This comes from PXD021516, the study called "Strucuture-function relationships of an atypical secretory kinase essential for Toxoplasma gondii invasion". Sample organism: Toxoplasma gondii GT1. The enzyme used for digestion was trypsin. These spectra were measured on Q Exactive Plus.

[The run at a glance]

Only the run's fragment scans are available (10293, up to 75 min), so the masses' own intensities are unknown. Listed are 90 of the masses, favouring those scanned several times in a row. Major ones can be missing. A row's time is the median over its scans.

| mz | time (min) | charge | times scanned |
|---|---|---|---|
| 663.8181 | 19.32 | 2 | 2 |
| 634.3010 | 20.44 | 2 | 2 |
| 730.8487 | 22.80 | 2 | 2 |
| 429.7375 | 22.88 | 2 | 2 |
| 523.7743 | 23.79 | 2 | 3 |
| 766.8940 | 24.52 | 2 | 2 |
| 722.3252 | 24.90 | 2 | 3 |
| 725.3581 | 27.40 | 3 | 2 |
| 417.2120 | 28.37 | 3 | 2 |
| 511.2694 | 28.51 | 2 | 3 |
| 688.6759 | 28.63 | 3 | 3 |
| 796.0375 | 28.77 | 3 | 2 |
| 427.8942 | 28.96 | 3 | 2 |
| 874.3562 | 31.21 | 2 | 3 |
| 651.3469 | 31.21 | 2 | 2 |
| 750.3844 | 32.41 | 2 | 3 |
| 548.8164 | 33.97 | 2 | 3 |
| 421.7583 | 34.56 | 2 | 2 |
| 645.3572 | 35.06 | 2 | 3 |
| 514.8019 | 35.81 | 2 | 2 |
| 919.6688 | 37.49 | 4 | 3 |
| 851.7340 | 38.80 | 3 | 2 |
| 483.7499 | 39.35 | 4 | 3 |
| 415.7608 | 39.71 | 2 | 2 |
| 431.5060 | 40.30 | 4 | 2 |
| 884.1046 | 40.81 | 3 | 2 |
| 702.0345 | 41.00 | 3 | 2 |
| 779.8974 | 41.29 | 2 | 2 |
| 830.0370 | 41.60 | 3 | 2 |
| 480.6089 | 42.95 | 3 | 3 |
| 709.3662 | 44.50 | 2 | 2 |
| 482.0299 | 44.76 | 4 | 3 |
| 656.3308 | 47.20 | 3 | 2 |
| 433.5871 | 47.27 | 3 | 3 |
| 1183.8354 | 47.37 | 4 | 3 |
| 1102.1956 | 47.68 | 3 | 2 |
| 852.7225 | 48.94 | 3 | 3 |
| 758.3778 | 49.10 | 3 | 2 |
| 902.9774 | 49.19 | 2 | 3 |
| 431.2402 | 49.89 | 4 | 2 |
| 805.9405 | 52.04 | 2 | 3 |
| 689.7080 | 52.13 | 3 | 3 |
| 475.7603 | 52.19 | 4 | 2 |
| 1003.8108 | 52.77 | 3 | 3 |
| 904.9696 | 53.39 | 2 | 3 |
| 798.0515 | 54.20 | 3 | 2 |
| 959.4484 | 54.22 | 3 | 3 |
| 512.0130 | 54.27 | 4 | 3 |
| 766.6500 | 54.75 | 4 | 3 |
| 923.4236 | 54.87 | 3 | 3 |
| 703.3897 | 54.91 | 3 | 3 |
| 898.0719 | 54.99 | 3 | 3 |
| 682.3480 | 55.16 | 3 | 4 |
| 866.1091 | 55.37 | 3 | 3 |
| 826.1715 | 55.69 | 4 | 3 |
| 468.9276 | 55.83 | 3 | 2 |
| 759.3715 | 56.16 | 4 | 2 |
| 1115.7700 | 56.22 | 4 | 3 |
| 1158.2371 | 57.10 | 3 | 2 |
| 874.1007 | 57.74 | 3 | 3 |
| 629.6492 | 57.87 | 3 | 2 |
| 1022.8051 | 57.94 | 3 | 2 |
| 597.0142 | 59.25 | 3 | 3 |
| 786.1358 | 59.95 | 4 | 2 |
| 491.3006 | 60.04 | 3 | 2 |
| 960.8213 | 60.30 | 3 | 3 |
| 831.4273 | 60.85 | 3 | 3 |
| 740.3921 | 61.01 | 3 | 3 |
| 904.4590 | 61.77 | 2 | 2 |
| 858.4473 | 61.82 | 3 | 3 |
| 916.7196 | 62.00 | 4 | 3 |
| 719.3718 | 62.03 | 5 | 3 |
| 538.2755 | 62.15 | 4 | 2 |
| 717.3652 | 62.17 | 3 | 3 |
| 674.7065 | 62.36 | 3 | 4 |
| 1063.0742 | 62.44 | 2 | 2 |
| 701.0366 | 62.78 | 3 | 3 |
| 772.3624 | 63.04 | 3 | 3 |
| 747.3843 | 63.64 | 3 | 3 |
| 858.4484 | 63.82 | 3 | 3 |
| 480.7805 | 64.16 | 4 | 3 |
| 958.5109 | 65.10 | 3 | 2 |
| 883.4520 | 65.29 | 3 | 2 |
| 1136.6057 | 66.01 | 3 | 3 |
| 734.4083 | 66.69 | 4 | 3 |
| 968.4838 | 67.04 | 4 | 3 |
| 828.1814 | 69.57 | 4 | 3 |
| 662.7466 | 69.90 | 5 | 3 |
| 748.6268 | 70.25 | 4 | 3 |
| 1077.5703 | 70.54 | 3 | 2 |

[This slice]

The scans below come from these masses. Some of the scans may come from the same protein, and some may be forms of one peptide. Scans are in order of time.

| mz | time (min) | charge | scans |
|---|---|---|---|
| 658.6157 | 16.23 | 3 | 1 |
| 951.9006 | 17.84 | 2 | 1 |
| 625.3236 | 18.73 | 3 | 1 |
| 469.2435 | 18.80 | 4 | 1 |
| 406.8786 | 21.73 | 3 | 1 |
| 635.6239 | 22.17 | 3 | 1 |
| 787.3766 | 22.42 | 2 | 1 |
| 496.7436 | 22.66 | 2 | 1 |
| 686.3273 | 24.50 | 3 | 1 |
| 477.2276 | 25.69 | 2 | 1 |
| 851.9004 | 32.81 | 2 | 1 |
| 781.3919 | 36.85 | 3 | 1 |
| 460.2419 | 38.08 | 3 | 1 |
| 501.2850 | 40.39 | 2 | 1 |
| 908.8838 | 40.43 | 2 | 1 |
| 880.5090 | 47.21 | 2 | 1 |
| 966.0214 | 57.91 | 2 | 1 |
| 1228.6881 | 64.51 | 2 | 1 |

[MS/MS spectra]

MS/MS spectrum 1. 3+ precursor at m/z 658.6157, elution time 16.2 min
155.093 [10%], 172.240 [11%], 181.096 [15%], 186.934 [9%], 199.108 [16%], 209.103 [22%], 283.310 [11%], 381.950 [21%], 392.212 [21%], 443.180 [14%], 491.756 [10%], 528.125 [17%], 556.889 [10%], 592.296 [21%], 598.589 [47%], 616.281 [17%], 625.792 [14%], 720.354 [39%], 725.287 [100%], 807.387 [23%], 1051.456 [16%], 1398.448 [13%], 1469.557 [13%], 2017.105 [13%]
Matched peaks: {"y4+": 392.212, "y6+": 592.296, "y8+": 720.354, "y9+": 807.387, "y11+": 1051.456, "b2+": 209.103, "b7+": 725.287, "y13-H2O++": 616.281, "internal PT-H2O": 181.096, "internal PT": 199.108, "internal PTED": 443.180}
Candidate: AHDSQGEPTEDSGAAESASK
Reliability: 90%
Lower-ranked matches: none

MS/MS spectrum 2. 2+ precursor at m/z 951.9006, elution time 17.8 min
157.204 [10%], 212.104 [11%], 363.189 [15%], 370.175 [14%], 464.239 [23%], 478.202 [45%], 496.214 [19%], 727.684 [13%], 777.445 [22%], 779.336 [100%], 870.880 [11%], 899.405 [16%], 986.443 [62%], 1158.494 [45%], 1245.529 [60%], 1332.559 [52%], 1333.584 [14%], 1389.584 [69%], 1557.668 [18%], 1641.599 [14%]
Matched peaks: {"y3+": 363.189, "y4+": 464.239, "y8+": 899.405, "y9+": 986.443, "y11+": 1158.494, "y12+": 1245.529, "y13+": 1332.559, "y14+": 1389.584, "y16+": 1557.668, "y16++": 779.336, "y19-H2O++": 870.880, "b7-H2O+": 496.214, "internal GGP": 212.104}
Candidate: GSSGGPAGSSGDSGSYQTSEK
Reliability: 90%
Lower-ranked matches: none

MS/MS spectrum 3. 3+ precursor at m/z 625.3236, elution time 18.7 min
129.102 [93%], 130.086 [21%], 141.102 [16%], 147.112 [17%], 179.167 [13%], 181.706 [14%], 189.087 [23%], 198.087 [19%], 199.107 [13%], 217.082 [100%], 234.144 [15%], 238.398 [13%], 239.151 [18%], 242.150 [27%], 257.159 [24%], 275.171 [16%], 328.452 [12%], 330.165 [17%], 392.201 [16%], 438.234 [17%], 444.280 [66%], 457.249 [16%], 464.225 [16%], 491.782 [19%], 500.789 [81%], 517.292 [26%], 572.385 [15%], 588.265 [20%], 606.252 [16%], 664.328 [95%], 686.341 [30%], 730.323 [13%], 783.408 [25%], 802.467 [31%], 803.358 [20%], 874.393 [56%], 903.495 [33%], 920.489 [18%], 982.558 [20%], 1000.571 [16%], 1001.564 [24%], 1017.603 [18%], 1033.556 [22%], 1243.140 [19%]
Matched peaks: {"y1+": 147.112, "y2+": 234.144, "y4+": 444.280, "y5+": 572.385, "y7+": 802.467, "y9+": 1000.571, "y9++": 500.789, "b9+": 803.358, "b10+": 874.393, "y1-H2O+": 129.102, "y1-NH3+": 130.086, "y9-H2O+": 982.558, "y9-H2O++": 491.782, "b3-H2O+": 198.087, "internal AGK": 257.159}
Candidate: GSAAGKEDSAPTTEKPLSK
Reliability: 90%
Lower-ranked matches: none

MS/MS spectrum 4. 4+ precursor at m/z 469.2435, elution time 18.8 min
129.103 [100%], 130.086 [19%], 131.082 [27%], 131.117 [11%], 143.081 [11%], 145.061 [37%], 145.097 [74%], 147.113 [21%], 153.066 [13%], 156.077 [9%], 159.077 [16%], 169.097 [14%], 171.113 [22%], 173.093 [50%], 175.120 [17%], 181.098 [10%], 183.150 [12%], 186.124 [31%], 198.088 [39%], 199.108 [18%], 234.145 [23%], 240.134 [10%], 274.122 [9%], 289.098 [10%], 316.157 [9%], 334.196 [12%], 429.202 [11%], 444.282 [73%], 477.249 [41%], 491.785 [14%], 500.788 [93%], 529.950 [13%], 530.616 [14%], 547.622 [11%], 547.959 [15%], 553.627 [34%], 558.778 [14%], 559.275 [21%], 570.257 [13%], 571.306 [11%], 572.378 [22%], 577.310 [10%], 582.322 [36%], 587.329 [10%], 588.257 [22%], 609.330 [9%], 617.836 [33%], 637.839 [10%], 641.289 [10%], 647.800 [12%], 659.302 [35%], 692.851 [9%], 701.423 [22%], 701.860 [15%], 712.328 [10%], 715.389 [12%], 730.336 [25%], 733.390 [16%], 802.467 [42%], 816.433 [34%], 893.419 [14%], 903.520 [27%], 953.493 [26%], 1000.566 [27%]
The same neutral mass as scan 3, in a different charge state and at about the same time. The peaks in common include scan 3's y1+, y2+, y4+, y5+, y7+, y9+ and y9++.
Matched peaks: {"y1+": 147.113, "y2+": 234.145, "y4+": 444.282, "y5+": 572.378, "y6+": 701.423, "y7+": 802.467, "y8+": 903.520, "y9+": 1000.566, "y9++": 500.788, "y9+++": 334.196, "y13++": 701.860, "y15+++": 529.950, "y16+++": 553.627, "y17+++": 577.310, "b2+": 145.061, "y1-H2O+": 129.103, "y1-NH3+": 130.086, "y9-H2O++": 491.785, "y11-NH3++": 571.306, "y13-H2O++": 692.851, "b3-H2O+": 198.088, "internal PTTE": 429.202}
Candidate: GSAAGKEDSAPTTEKPLSK
Reliability: 99%
Lower-ranked matches: none

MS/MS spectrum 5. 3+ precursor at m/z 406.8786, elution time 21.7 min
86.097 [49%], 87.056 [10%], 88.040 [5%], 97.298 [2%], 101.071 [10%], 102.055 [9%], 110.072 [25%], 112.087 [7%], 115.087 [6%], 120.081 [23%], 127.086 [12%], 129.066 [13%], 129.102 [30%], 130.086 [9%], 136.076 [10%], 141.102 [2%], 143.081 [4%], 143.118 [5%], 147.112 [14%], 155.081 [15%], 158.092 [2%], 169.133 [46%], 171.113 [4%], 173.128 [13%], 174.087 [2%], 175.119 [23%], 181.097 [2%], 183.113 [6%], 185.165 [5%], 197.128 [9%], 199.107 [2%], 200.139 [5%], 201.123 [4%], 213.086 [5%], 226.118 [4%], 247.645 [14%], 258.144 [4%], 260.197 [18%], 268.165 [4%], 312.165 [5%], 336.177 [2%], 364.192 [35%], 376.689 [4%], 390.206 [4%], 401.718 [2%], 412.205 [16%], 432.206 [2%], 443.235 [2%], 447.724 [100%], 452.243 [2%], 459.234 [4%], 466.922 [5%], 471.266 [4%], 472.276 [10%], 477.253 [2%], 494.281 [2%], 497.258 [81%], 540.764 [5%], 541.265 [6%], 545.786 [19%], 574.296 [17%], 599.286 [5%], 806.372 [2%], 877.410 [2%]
Matched peaks: {"y1+": 175.119, "y3+": 494.281, "y3++": 247.645, "y4++": 312.165, "y5++": 376.689, "y6++": 412.205, "y7++": 447.724, "y8++": 497.258, "y9++": 545.786, "y9+++": 364.192, "y10++": 574.296, "b2+": 129.066, "b3+": 226.118, "y1-NH3+": 158.092, "y3-NH3+": 477.253, "y6-NH3+": 806.372, "y7-NH3+": 877.410, "a2+": 101.071, "internal AA-CO": 115.087, "internal GP-CO": 127.086, "internal AA": 143.081, "internal VA-CO": 143.118, "internal GP": 155.081, "internal PV-CO": 169.133, "internal VA": 171.113, "internal PV": 197.128, "internal PVA": 268.165, "imm(E)": 102.055, "imm(R-NH3)": 112.087, "imm(Y)": 136.076}
Candidate: AGPVAAEEYRR
Reliability: 99%
Lower-ranked matches: none

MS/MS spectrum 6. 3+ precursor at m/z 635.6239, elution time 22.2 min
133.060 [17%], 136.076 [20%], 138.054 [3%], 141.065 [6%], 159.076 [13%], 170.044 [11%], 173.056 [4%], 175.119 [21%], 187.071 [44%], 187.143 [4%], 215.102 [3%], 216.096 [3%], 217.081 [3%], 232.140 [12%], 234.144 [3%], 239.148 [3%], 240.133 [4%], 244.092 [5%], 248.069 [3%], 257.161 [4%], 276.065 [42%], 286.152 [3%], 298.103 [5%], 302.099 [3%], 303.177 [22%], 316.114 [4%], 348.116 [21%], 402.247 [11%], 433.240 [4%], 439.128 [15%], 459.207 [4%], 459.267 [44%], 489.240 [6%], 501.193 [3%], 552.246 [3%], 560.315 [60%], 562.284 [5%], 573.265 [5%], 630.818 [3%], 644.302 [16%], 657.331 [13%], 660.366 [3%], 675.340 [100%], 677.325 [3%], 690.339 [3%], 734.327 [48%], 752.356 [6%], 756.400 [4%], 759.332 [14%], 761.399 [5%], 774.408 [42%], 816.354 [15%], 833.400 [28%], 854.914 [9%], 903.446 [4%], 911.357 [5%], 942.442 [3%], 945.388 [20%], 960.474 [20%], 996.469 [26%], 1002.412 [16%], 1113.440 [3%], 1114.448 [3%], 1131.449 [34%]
Matched peaks: {"y1+": 175.119, "y2+": 232.140, "y3+": 303.177, "y4+": 402.247, "y5+": 459.267, "y6+": 560.315, "y7+": 675.340, "y8+": 774.408, "y9+": 903.446, "y10+": 960.474, "b2+": 257.161, "b5+": 573.265, "b6+": 644.302, "b7+": 759.332, "b8+": 816.354, "b9+": 945.388, "b10+": 1002.412, "b11+": 1131.449, "y3-NH3+": 286.152, "y7-H2O+": 657.331, "y8-H2O+": 756.400, "b2-H2O+": 239.148, "b2-NH3+": 240.133, "b11-H2O+": 1113.440, "internal TG-H2O": 141.065, "internal TG": 159.076, "internal DG": 173.056, "internal DA": 187.071, "internal VD": 215.102, "internal QS": 216.096, "internal DT": 217.081, "internal ADG": 244.092, "internal EGE-H2O": 298.103, "internal DAD": 302.099, "internal EGE": 316.114, "b11-H2O+ isotope": 1114.448}
Candidate: KQSNDADGEGEVDTGVAGR
Reliability: 99%
Lower-ranked matches: none
Likely interfering peptide: DC[Carbamidomethyl]YVGDEAQSK/2 at m/z 636.26, with y2+ 234.144, b2+ 276.065, y4+ 433.240, b3+ 439.128, y5+ 562.284, y7+ 734.327, y8+ 833.400, y9+ 996.469

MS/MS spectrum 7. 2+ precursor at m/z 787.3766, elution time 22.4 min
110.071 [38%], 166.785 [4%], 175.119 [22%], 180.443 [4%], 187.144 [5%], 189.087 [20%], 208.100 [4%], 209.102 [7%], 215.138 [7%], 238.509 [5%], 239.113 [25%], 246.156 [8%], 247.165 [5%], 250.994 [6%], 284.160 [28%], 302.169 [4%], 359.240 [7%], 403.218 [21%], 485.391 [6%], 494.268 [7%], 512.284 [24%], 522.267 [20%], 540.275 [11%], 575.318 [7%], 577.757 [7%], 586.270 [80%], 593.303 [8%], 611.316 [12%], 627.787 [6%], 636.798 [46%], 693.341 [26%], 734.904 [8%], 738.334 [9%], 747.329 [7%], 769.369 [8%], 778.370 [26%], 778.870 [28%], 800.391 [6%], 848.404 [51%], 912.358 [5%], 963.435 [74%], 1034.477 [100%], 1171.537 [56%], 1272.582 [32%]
Matched peaks: {"y1+": 175.119, "y2+": 246.156, "y3+": 359.240, "y5+": 575.318, "y8+": 848.404, "y9+": 963.435, "y10+": 1034.477, "y11+": 1171.537, "y11++": 586.270, "y12+": 1272.582, "y12++": 636.798, "y13++": 693.341, "b2+": 189.087, "b3+": 302.169, "b4+": 403.218, "b5+": 540.275, "b6+": 611.316, "y11-NH3++": 577.757, "y12-H2O++": 627.787, "b3-H2O+": 284.160, "b5-H2O+": 522.267, "b6-H2O+": 593.303, "a5+": 512.284, "parent-H2O++": 778.370, "parent-NH3++": 778.870, "internal TI-CO": 187.144, "internal HA": 209.102, "internal TI": 215.138, "internal TH": 239.113, "imm(H)": 110.071}
Candidate: STITHADGSESEIAR
Reliability: 99%
Lower-ranked matches: none

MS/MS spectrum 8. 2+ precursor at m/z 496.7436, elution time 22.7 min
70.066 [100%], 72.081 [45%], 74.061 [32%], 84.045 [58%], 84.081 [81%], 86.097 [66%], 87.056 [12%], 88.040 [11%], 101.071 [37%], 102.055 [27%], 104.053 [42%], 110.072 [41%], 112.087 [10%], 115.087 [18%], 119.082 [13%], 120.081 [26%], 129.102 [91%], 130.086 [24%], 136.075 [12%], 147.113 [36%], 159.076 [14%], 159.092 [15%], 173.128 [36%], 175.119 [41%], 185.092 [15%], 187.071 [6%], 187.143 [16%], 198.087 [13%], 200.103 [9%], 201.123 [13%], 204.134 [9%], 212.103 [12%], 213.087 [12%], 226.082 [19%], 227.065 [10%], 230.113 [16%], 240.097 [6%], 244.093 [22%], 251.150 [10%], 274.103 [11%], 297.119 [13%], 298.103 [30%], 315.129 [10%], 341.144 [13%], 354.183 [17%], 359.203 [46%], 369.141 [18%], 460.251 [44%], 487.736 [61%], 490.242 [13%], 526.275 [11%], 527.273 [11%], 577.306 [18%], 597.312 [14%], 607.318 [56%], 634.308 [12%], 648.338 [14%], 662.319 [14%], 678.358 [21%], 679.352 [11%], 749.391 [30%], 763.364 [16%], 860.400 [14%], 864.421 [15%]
Matched peaks: {"y1+": 175.119, "y3+": 359.203, "y4+": 460.251, "y5+": 607.318, "y6+": 678.358, "y7+": 749.391, "y8+": 864.421, "b2+": 244.093, "b3+": 315.129, "b2-H2O+": 226.082, "b2-NH3+": 227.065, "b3-H2O+": 297.119, "b3-NH3+": 298.103, "b4-NH3+": 369.141, "a1+": 101.071, "parent-H2O++": 487.736, "imm(P)": 70.066, "imm(T)": 74.061, "imm(Q-NH3)": 84.045, "imm(D)": 88.040, "imm(R-NH3)": 112.087, "imm(F)": 120.081}
Candidate: QDAAFTPSR
Reliability: 99%
Lower-ranked matches: none

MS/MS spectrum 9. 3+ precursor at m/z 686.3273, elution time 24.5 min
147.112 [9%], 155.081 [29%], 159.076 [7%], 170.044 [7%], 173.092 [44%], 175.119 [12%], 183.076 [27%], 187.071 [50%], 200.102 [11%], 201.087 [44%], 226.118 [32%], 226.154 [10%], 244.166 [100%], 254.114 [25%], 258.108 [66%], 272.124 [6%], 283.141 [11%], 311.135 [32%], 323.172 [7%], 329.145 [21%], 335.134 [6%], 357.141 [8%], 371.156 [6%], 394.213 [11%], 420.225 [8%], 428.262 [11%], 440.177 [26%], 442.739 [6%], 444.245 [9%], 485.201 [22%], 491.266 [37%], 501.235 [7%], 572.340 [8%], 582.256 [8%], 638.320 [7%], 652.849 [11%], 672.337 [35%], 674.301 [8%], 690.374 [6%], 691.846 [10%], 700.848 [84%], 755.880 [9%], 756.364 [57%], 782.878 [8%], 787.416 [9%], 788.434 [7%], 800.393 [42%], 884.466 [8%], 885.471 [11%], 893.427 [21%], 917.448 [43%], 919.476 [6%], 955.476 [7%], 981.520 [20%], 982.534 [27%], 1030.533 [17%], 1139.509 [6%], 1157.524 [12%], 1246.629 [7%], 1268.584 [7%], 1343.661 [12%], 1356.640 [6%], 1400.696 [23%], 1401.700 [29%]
Matched peaks: {"y1+": 147.112, "y2+": 244.166, "y4+": 444.245, "y5+": 572.340, "y8+": 917.448, "y9+": 1030.533, "y12+": 1343.661, "y12++": 672.337, "y13+": 1400.696, "y13++": 700.848, "y15++": 800.393, "y17++": 893.427, "b2+": 201.087, "b3+": 272.124, "b4+": 329.145, "y2-H2O+": 226.154, "y13-H2O++": 691.846, "y14-NH3++": 756.364, "b2-H2O+": 183.076, "b3-H2O+": 254.114, "b4-H2O+": 311.135, "b5-H2O+": 440.177, "a2+": 173.092, "internal GP": 155.081, "internal GE-CO": 159.076, "internal GE": 187.071, "internal AQ": 200.102, "internal AGE": 258.108, "internal QGP": 283.141, "internal GPSE": 371.156, "y13+ isotope": 1401.700}
Candidate: EAAGEAQGPSELSEEKAEPK
Reliability: 99%
Lower-ranked matches: none

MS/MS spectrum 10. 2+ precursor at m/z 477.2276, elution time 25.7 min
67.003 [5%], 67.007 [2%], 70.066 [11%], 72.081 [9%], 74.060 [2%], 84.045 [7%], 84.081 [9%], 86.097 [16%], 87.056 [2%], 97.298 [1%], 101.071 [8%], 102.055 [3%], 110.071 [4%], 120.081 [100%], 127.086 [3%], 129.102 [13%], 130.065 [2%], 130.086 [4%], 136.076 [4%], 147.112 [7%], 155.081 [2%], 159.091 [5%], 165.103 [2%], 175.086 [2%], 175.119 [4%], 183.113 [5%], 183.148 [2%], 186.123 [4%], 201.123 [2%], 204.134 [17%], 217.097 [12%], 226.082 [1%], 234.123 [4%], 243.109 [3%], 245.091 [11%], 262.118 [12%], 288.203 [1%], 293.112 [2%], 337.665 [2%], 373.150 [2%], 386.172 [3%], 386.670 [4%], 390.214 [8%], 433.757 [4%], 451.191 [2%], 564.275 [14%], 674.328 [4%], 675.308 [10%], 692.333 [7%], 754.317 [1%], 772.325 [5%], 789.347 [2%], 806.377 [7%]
Matched peaks: {"y1+": 147.112, "y2+": 204.134, "y3+": 390.214, "y5+": 564.275, "y6+": 692.333, "y7+": 806.377, "b2+": 262.118, "y1-H2O+": 129.102, "y1-NH3+": 130.086, "y2-H2O+": 186.123, "y6-H2O+": 674.328, "y6-NH3+": 675.308, "y6-H2O++": 337.665, "b2-NH3+": 245.091, "b3-NH3+": 373.150, "a2+": 234.123, "internal NQ": 243.109, "imm(Q-NH3)": 84.045, "imm(K-NH3)": 84.081, "imm(N)": 87.056, "imm(Q)": 101.071, "imm(F)": 120.081, "imm(W)": 159.091}
Candidate: FNQSSWGK
Reliability: 99%
Lower-ranked matches: none

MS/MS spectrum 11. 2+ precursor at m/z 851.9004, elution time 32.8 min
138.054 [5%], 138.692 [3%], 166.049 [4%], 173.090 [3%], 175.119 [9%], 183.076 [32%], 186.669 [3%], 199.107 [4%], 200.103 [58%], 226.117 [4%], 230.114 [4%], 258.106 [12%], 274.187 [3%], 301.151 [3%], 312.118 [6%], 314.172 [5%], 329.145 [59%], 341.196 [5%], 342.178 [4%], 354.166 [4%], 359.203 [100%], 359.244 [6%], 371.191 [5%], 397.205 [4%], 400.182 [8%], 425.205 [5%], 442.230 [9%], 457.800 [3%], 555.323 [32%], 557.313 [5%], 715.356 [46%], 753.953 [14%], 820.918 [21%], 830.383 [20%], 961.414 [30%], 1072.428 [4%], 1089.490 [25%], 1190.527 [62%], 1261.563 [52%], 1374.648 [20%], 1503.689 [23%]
Matched peaks: {"y1+": 175.119, "y3+": 359.203, "y5+": 555.323, "y6+": 715.356, "y7+": 830.383, "y8+": 961.414, "y10+": 1190.527, "y11+": 1261.563, "y12+": 1374.648, "y13+": 1503.689, "b2+": 200.103, "b3+": 329.145, "b4+": 442.230, "y3-H2O+": 341.196, "y3-NH3+": 342.178, "b2-NH3+": 183.076, "b3-NH3+": 312.118, "b4-NH3+": 425.205, "a3+": 301.151, "internal AT": 173.090, "internal TQ": 230.114, "internal QE": 258.106, "internal ELA": 314.172, "internal QEL": 371.191}
Candidate: AQELATQMDC[Carbamidomethyl]PVPSR
Reliability: 99%
Lower-ranked matches: none

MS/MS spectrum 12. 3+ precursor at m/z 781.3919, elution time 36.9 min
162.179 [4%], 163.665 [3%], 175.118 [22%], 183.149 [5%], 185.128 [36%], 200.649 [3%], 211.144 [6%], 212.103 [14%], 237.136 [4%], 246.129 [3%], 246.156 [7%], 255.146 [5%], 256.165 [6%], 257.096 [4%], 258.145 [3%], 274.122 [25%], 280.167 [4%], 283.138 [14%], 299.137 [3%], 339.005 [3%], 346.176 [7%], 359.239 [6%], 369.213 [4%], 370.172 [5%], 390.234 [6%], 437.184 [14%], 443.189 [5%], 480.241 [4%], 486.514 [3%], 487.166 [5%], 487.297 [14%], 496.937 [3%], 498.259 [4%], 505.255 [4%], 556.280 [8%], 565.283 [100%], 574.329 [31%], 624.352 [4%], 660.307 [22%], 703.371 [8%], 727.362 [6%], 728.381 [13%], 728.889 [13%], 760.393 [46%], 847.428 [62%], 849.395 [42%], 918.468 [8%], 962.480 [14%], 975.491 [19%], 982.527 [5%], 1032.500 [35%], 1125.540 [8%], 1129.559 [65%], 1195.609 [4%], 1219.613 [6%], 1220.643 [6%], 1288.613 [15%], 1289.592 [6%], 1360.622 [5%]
Matched peaks: {"y1+": 175.118, "y2+": 246.156, "y3+": 359.239, "y5+": 487.297, "y6+": 574.329, "y7+": 703.371, "y8+": 760.393, "y9+": 847.428, "y10+": 918.468, "y11+": 975.491, "y12+": 1032.500, "y13+": 1129.559, "y13++": 565.283, "b2+": 185.128, "b3+": 256.165, "b11+": 982.527, "y13-H2O++": 556.280, "internal PL-CO": 183.149, "internal PL": 211.144, "internal PGG": 212.103, "internal PGGA": 283.138, "internal APLS": 369.213, "internal PGGAS": 370.172}
Candidate: ALAPLSAETGASGSPGGASGESGALAR
Reliability: 99%
Lower-ranked matches: none

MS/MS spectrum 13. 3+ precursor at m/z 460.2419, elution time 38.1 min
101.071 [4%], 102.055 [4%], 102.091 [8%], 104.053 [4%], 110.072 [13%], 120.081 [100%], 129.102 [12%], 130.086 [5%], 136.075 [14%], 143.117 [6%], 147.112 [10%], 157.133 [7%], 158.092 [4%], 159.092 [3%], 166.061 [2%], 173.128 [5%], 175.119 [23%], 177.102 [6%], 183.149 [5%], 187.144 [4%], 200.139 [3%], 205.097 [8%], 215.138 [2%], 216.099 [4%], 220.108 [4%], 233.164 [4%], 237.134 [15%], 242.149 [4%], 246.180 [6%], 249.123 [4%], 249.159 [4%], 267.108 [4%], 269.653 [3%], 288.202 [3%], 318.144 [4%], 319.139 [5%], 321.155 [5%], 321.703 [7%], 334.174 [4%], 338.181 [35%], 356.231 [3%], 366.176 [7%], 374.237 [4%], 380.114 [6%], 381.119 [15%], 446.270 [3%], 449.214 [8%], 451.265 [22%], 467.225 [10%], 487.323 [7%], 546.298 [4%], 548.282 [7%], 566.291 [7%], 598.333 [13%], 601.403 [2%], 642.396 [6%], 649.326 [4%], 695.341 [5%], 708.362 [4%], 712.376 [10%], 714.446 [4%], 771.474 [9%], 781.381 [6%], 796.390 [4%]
Matched peaks: {"y1+": 175.119, "y2+": 338.181, "y3+": 451.265, "y4+": 598.333, "y5+": 712.376, "b2+": 237.134, "b3+": 366.176, "b4+": 467.225, "b5+": 566.291, "b6++": 334.174, "b7+": 781.381, "y1-NH3+": 158.092, "y2-NH3+": 321.155, "y6-NH3+": 796.390, "b4-H2O+": 449.214, "b5-H2O+": 548.282, "b6-H2O+": 649.326, "internal TN": 216.099, "internal HE": 267.108, "imm(E)": 102.055, "imm(H)": 110.072, "imm(F)": 120.081, "imm(Y)": 136.075}
Candidate: VHETVTNFLYR
Reliability: 99%
Lower-ranked matches: none

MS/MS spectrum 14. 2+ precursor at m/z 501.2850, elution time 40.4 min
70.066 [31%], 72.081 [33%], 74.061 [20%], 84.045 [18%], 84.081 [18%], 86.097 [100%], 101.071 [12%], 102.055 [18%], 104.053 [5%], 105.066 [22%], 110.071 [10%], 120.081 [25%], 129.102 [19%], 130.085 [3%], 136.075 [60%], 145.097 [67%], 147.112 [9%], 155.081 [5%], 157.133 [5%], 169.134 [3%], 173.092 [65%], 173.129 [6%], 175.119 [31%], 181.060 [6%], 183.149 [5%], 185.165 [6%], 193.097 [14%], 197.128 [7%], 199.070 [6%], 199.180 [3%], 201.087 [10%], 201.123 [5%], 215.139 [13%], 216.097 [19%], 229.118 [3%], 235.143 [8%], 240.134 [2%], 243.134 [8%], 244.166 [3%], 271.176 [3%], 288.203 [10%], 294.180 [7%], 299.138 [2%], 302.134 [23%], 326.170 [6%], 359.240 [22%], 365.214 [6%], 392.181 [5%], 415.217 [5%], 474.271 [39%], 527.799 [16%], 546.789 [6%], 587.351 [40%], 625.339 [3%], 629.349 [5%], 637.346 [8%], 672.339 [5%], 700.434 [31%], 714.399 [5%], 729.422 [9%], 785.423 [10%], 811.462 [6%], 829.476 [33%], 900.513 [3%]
Matched peaks: {"y1+": 175.119, "y2+": 288.203, "y3+": 359.240, "y4+": 474.271, "y5+": 587.351, "y5++": 294.180, "y6+": 700.434, "y7+": 829.476, "y8+": 900.513, "b2+": 173.092, "b3+": 302.134, "b4+": 415.217, "y2-NH3+": 271.176, "y7-H2O+": 811.462, "b2-H2O+": 155.081, "a1+": 74.061, "a2+": 145.097, "internal AE": 201.087, "internal ID-CO": 201.123, "internal EL-CO": 215.139, "internal ID": 229.118, "internal EL": 243.134, "imm(E-H2O)": 84.045, "imm(L/I)": 86.097, "imm(E)": 102.055}
Candidate: TAELIDALR
Reliability: 99%
Lower-ranked matches: none

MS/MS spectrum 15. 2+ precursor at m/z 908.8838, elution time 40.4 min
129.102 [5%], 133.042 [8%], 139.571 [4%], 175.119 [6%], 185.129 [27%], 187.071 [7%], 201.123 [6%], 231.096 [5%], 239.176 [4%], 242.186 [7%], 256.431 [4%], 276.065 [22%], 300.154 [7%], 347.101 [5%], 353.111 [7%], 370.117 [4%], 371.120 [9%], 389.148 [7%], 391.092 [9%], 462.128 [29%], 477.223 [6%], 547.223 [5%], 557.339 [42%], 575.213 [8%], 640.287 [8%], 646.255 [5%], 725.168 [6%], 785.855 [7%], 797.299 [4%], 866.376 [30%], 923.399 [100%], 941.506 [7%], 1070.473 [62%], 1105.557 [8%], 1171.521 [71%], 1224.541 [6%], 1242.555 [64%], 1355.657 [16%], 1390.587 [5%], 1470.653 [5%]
Matched peaks: {"y1+": 175.119, "y4+": 477.223, "y5+": 640.287, "y7+": 866.376, "y8+": 923.399, "y9+": 1070.473, "y10+": 1171.521, "y11+": 1242.555, "b2+": 187.071, "b3+": 347.101, "b4+": 462.128, "b5+": 575.213, "b6+": 646.255, "y11-H2O+": 1224.541, "internal LA": 185.129, "internal DC[Carbamidomethyl]": 276.065, "internal DLA": 300.154, "internal C[Carbamidomethyl]DL": 389.148, "internal DC[Carbamidomethyl]D": 391.092, "imm(C(cam))": 133.042}
Candidate: ADC[Carbamidomethyl]DLATFGPEYC[Carbamidomethyl]AAR
Reliability: 99%
Lower-ranked matches: none

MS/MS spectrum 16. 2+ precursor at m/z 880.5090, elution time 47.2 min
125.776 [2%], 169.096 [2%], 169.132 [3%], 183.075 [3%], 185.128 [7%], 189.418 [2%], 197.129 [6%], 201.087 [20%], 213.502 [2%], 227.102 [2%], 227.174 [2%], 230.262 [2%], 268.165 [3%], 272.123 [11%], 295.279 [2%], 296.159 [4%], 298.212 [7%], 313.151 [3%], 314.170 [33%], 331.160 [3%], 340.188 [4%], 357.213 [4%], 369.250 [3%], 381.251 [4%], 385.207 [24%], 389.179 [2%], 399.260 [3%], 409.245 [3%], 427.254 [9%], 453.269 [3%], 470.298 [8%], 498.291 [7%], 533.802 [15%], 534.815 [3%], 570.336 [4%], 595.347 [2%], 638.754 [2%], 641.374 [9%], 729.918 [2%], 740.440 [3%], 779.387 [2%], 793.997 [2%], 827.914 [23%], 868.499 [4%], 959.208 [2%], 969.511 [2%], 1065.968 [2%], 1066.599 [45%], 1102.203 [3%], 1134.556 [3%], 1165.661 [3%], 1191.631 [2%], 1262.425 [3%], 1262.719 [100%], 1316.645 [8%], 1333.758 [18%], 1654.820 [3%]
Matched peaks: {"y6+": 570.336, "y7+": 641.374, "y8+": 740.440, "y10+": 868.499, "y12+": 1066.599, "y12++": 533.802, "y13+": 1165.661, "y14+": 1262.719, "y15+": 1333.758, "b2+": 201.087, "b3+": 314.170, "b4+": 427.254, "b5+": 498.291, "b6+": 595.347, "b2-H2O+": 183.075, "b3-H2O+": 296.159, "b4-H2O+": 409.245, "a4+": 399.260, "a5+": 470.298, "internal AP": 169.096, "internal PV-CO": 169.132, "internal AL": 185.128, "internal PV": 197.129, "internal LL": 227.174, "internal APV": 268.165, "internal ALL": 298.212, "internal ALLA": 369.250, "internal LAPV": 381.251}
Candidate: EALLAPVPTGAVAGPLAGR
Reliability: 99%
Lower-ranked matches: none

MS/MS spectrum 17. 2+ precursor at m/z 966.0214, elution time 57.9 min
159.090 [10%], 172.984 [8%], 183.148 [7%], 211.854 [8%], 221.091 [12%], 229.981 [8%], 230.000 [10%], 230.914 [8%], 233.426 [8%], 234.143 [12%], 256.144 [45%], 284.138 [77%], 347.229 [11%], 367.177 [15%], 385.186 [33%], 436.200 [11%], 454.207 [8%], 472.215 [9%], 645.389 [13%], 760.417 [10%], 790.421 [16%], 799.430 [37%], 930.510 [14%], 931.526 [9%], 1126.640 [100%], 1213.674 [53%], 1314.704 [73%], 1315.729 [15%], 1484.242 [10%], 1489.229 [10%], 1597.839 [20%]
Matched peaks: {"y2+": 234.143, "y3+": 347.229, "y6+": 645.389, "y7+": 760.417, "y9+": 930.510, "y11+": 1126.640, "y12+": 1213.674, "y13+": 1314.704, "y15+": 1597.839, "y15++": 799.430, "b2+": 221.091, "y15-H2O++": 790.421, "internal PW-CO": 256.144, "internal PW": 284.138, "internal PWT-H2O": 367.177, "internal PWT": 385.186, "internal PWTS": 472.215, "imm(W)": 159.090}
Candidate: YGIPWTSPVGIDLANLSK
Reliability: 99%
Lower-ranked matches: none

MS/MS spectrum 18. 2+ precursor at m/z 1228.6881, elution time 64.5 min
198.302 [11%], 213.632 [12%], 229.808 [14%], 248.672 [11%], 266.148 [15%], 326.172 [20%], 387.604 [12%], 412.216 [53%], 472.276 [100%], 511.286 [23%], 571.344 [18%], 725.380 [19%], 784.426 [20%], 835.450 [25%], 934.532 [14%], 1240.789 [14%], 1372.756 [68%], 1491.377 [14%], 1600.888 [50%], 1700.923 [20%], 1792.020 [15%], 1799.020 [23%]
Matched peaks: {"y4+": 472.276, "y5+": 571.344, "y7+": 835.450, "y8+": 934.532, "y12+": 1372.756, "y14+": 1600.888, "y16+": 1799.020, "internal DLP": 326.172, "internal PSVQ": 412.216, "internal PSVQV": 511.286}
Candidate: FVPSVQVVDLPLDLVYTVPEVK
Reliability: 90%
Lower-ranked matches: none

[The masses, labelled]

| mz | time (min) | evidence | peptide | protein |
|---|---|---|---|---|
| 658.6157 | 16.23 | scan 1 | AHDSQGEPTEDSGAAESASK | EF-hand domain-containing protein (S7V2E0) |
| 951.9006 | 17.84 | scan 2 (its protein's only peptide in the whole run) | GSSGGPAGSSGDSGSYQTSEK | Phosphohistidine phosphatase (S7VTU3) (rests on one peptide) |
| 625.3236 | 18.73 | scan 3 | GSAAGKEDSAPTTEKPLSK | EF-hand domain-containing protein (S7V2E0) |
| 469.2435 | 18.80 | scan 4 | GSAAGKEDSAPTTEKPLSK | EF-hand domain-containing protein (S7V2E0) |
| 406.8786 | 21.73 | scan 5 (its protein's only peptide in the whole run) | AGPVAAEEYRR | Phosphatidate cytidylyltransferase (S7W1Z3) (rests on one peptide) |
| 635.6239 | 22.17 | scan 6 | KQSNDADGEGEVDTGVAGR | Transmembrane protein (A0A125YNW9) |
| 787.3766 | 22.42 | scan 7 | STITHADGSESEIAR | Alveolin domain containing intermediate filament IMC7 (A0A125YVP0) |
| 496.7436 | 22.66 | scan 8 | QDAAFTPSR | Actin like protein ALP2a (S7WER0) |
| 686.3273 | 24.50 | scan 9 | EAAGEAQGPSELSEEKAEPK | EF-hand domain-containing protein (S7V2E0) |
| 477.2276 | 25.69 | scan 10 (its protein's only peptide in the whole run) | FNQSSWGK | Ribosomal protein RPL14 (S7VPP6) (rests on one peptide) |
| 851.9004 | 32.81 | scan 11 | AQELATQMDC[Carbamidomethyl]PVPSR | Alveolin domain containing intermediate filament IMC7 (A0A125YVP0) |
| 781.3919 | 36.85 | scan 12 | ALAPLSAETGASGSPGGASGESGALAR | WD domain, G-beta repeat-containing protein (S7WHI6) |
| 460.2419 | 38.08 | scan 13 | VHETVTNFLYR | Transmembrane protein (A0A125YNW9) |
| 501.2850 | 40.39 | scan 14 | TAELIDALR | EF-hand domain-containing protein (S7V2E0) |
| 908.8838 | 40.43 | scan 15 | ADC[Carbamidomethyl]DLATFGPEYC[Carbamidomethyl]AAR | EF-hand domain-containing protein (S7V2E0) |
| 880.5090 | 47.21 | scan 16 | EALLAPVPTGAVAGPLAGR | EF-hand domain-containing protein (S7V2E0) |
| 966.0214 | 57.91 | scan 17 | YGIPWTSPVGIDLANLSK | EF-hand domain-containing protein (S7V2E0) |
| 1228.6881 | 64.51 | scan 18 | FVPSVQVVDLPLDLVYTVPEVK | Alveolin domain containing intermediate filament IMC7 (A0A125YVP0) |

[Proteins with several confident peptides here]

- Scans 1, 3, 4, 9, 14, 15, 16 and 17: 7 peptides of EF-hand domain-containing protein (TGGT1_230350, S7V2E0). These scans cover residues 304-323, 416-434, 456-475, 495-513, 584-599, 1045-1053 and 1172-1189 of its 1254 residues.
- Scans 6 and 13: 2 peptides of Transmembrane protein (TGGT1_236890, A0A125YNW9). These scans cover residues 70-88 and 176-186 of its 218 residues.
- Scans 7, 11 and 18: 3 peptides of Alveolin domain containing intermediate filament IMC7 (TGGT1_222220, A0A125YVP0). These scans cover residues 90-126 and 261-275 of its 429 residues.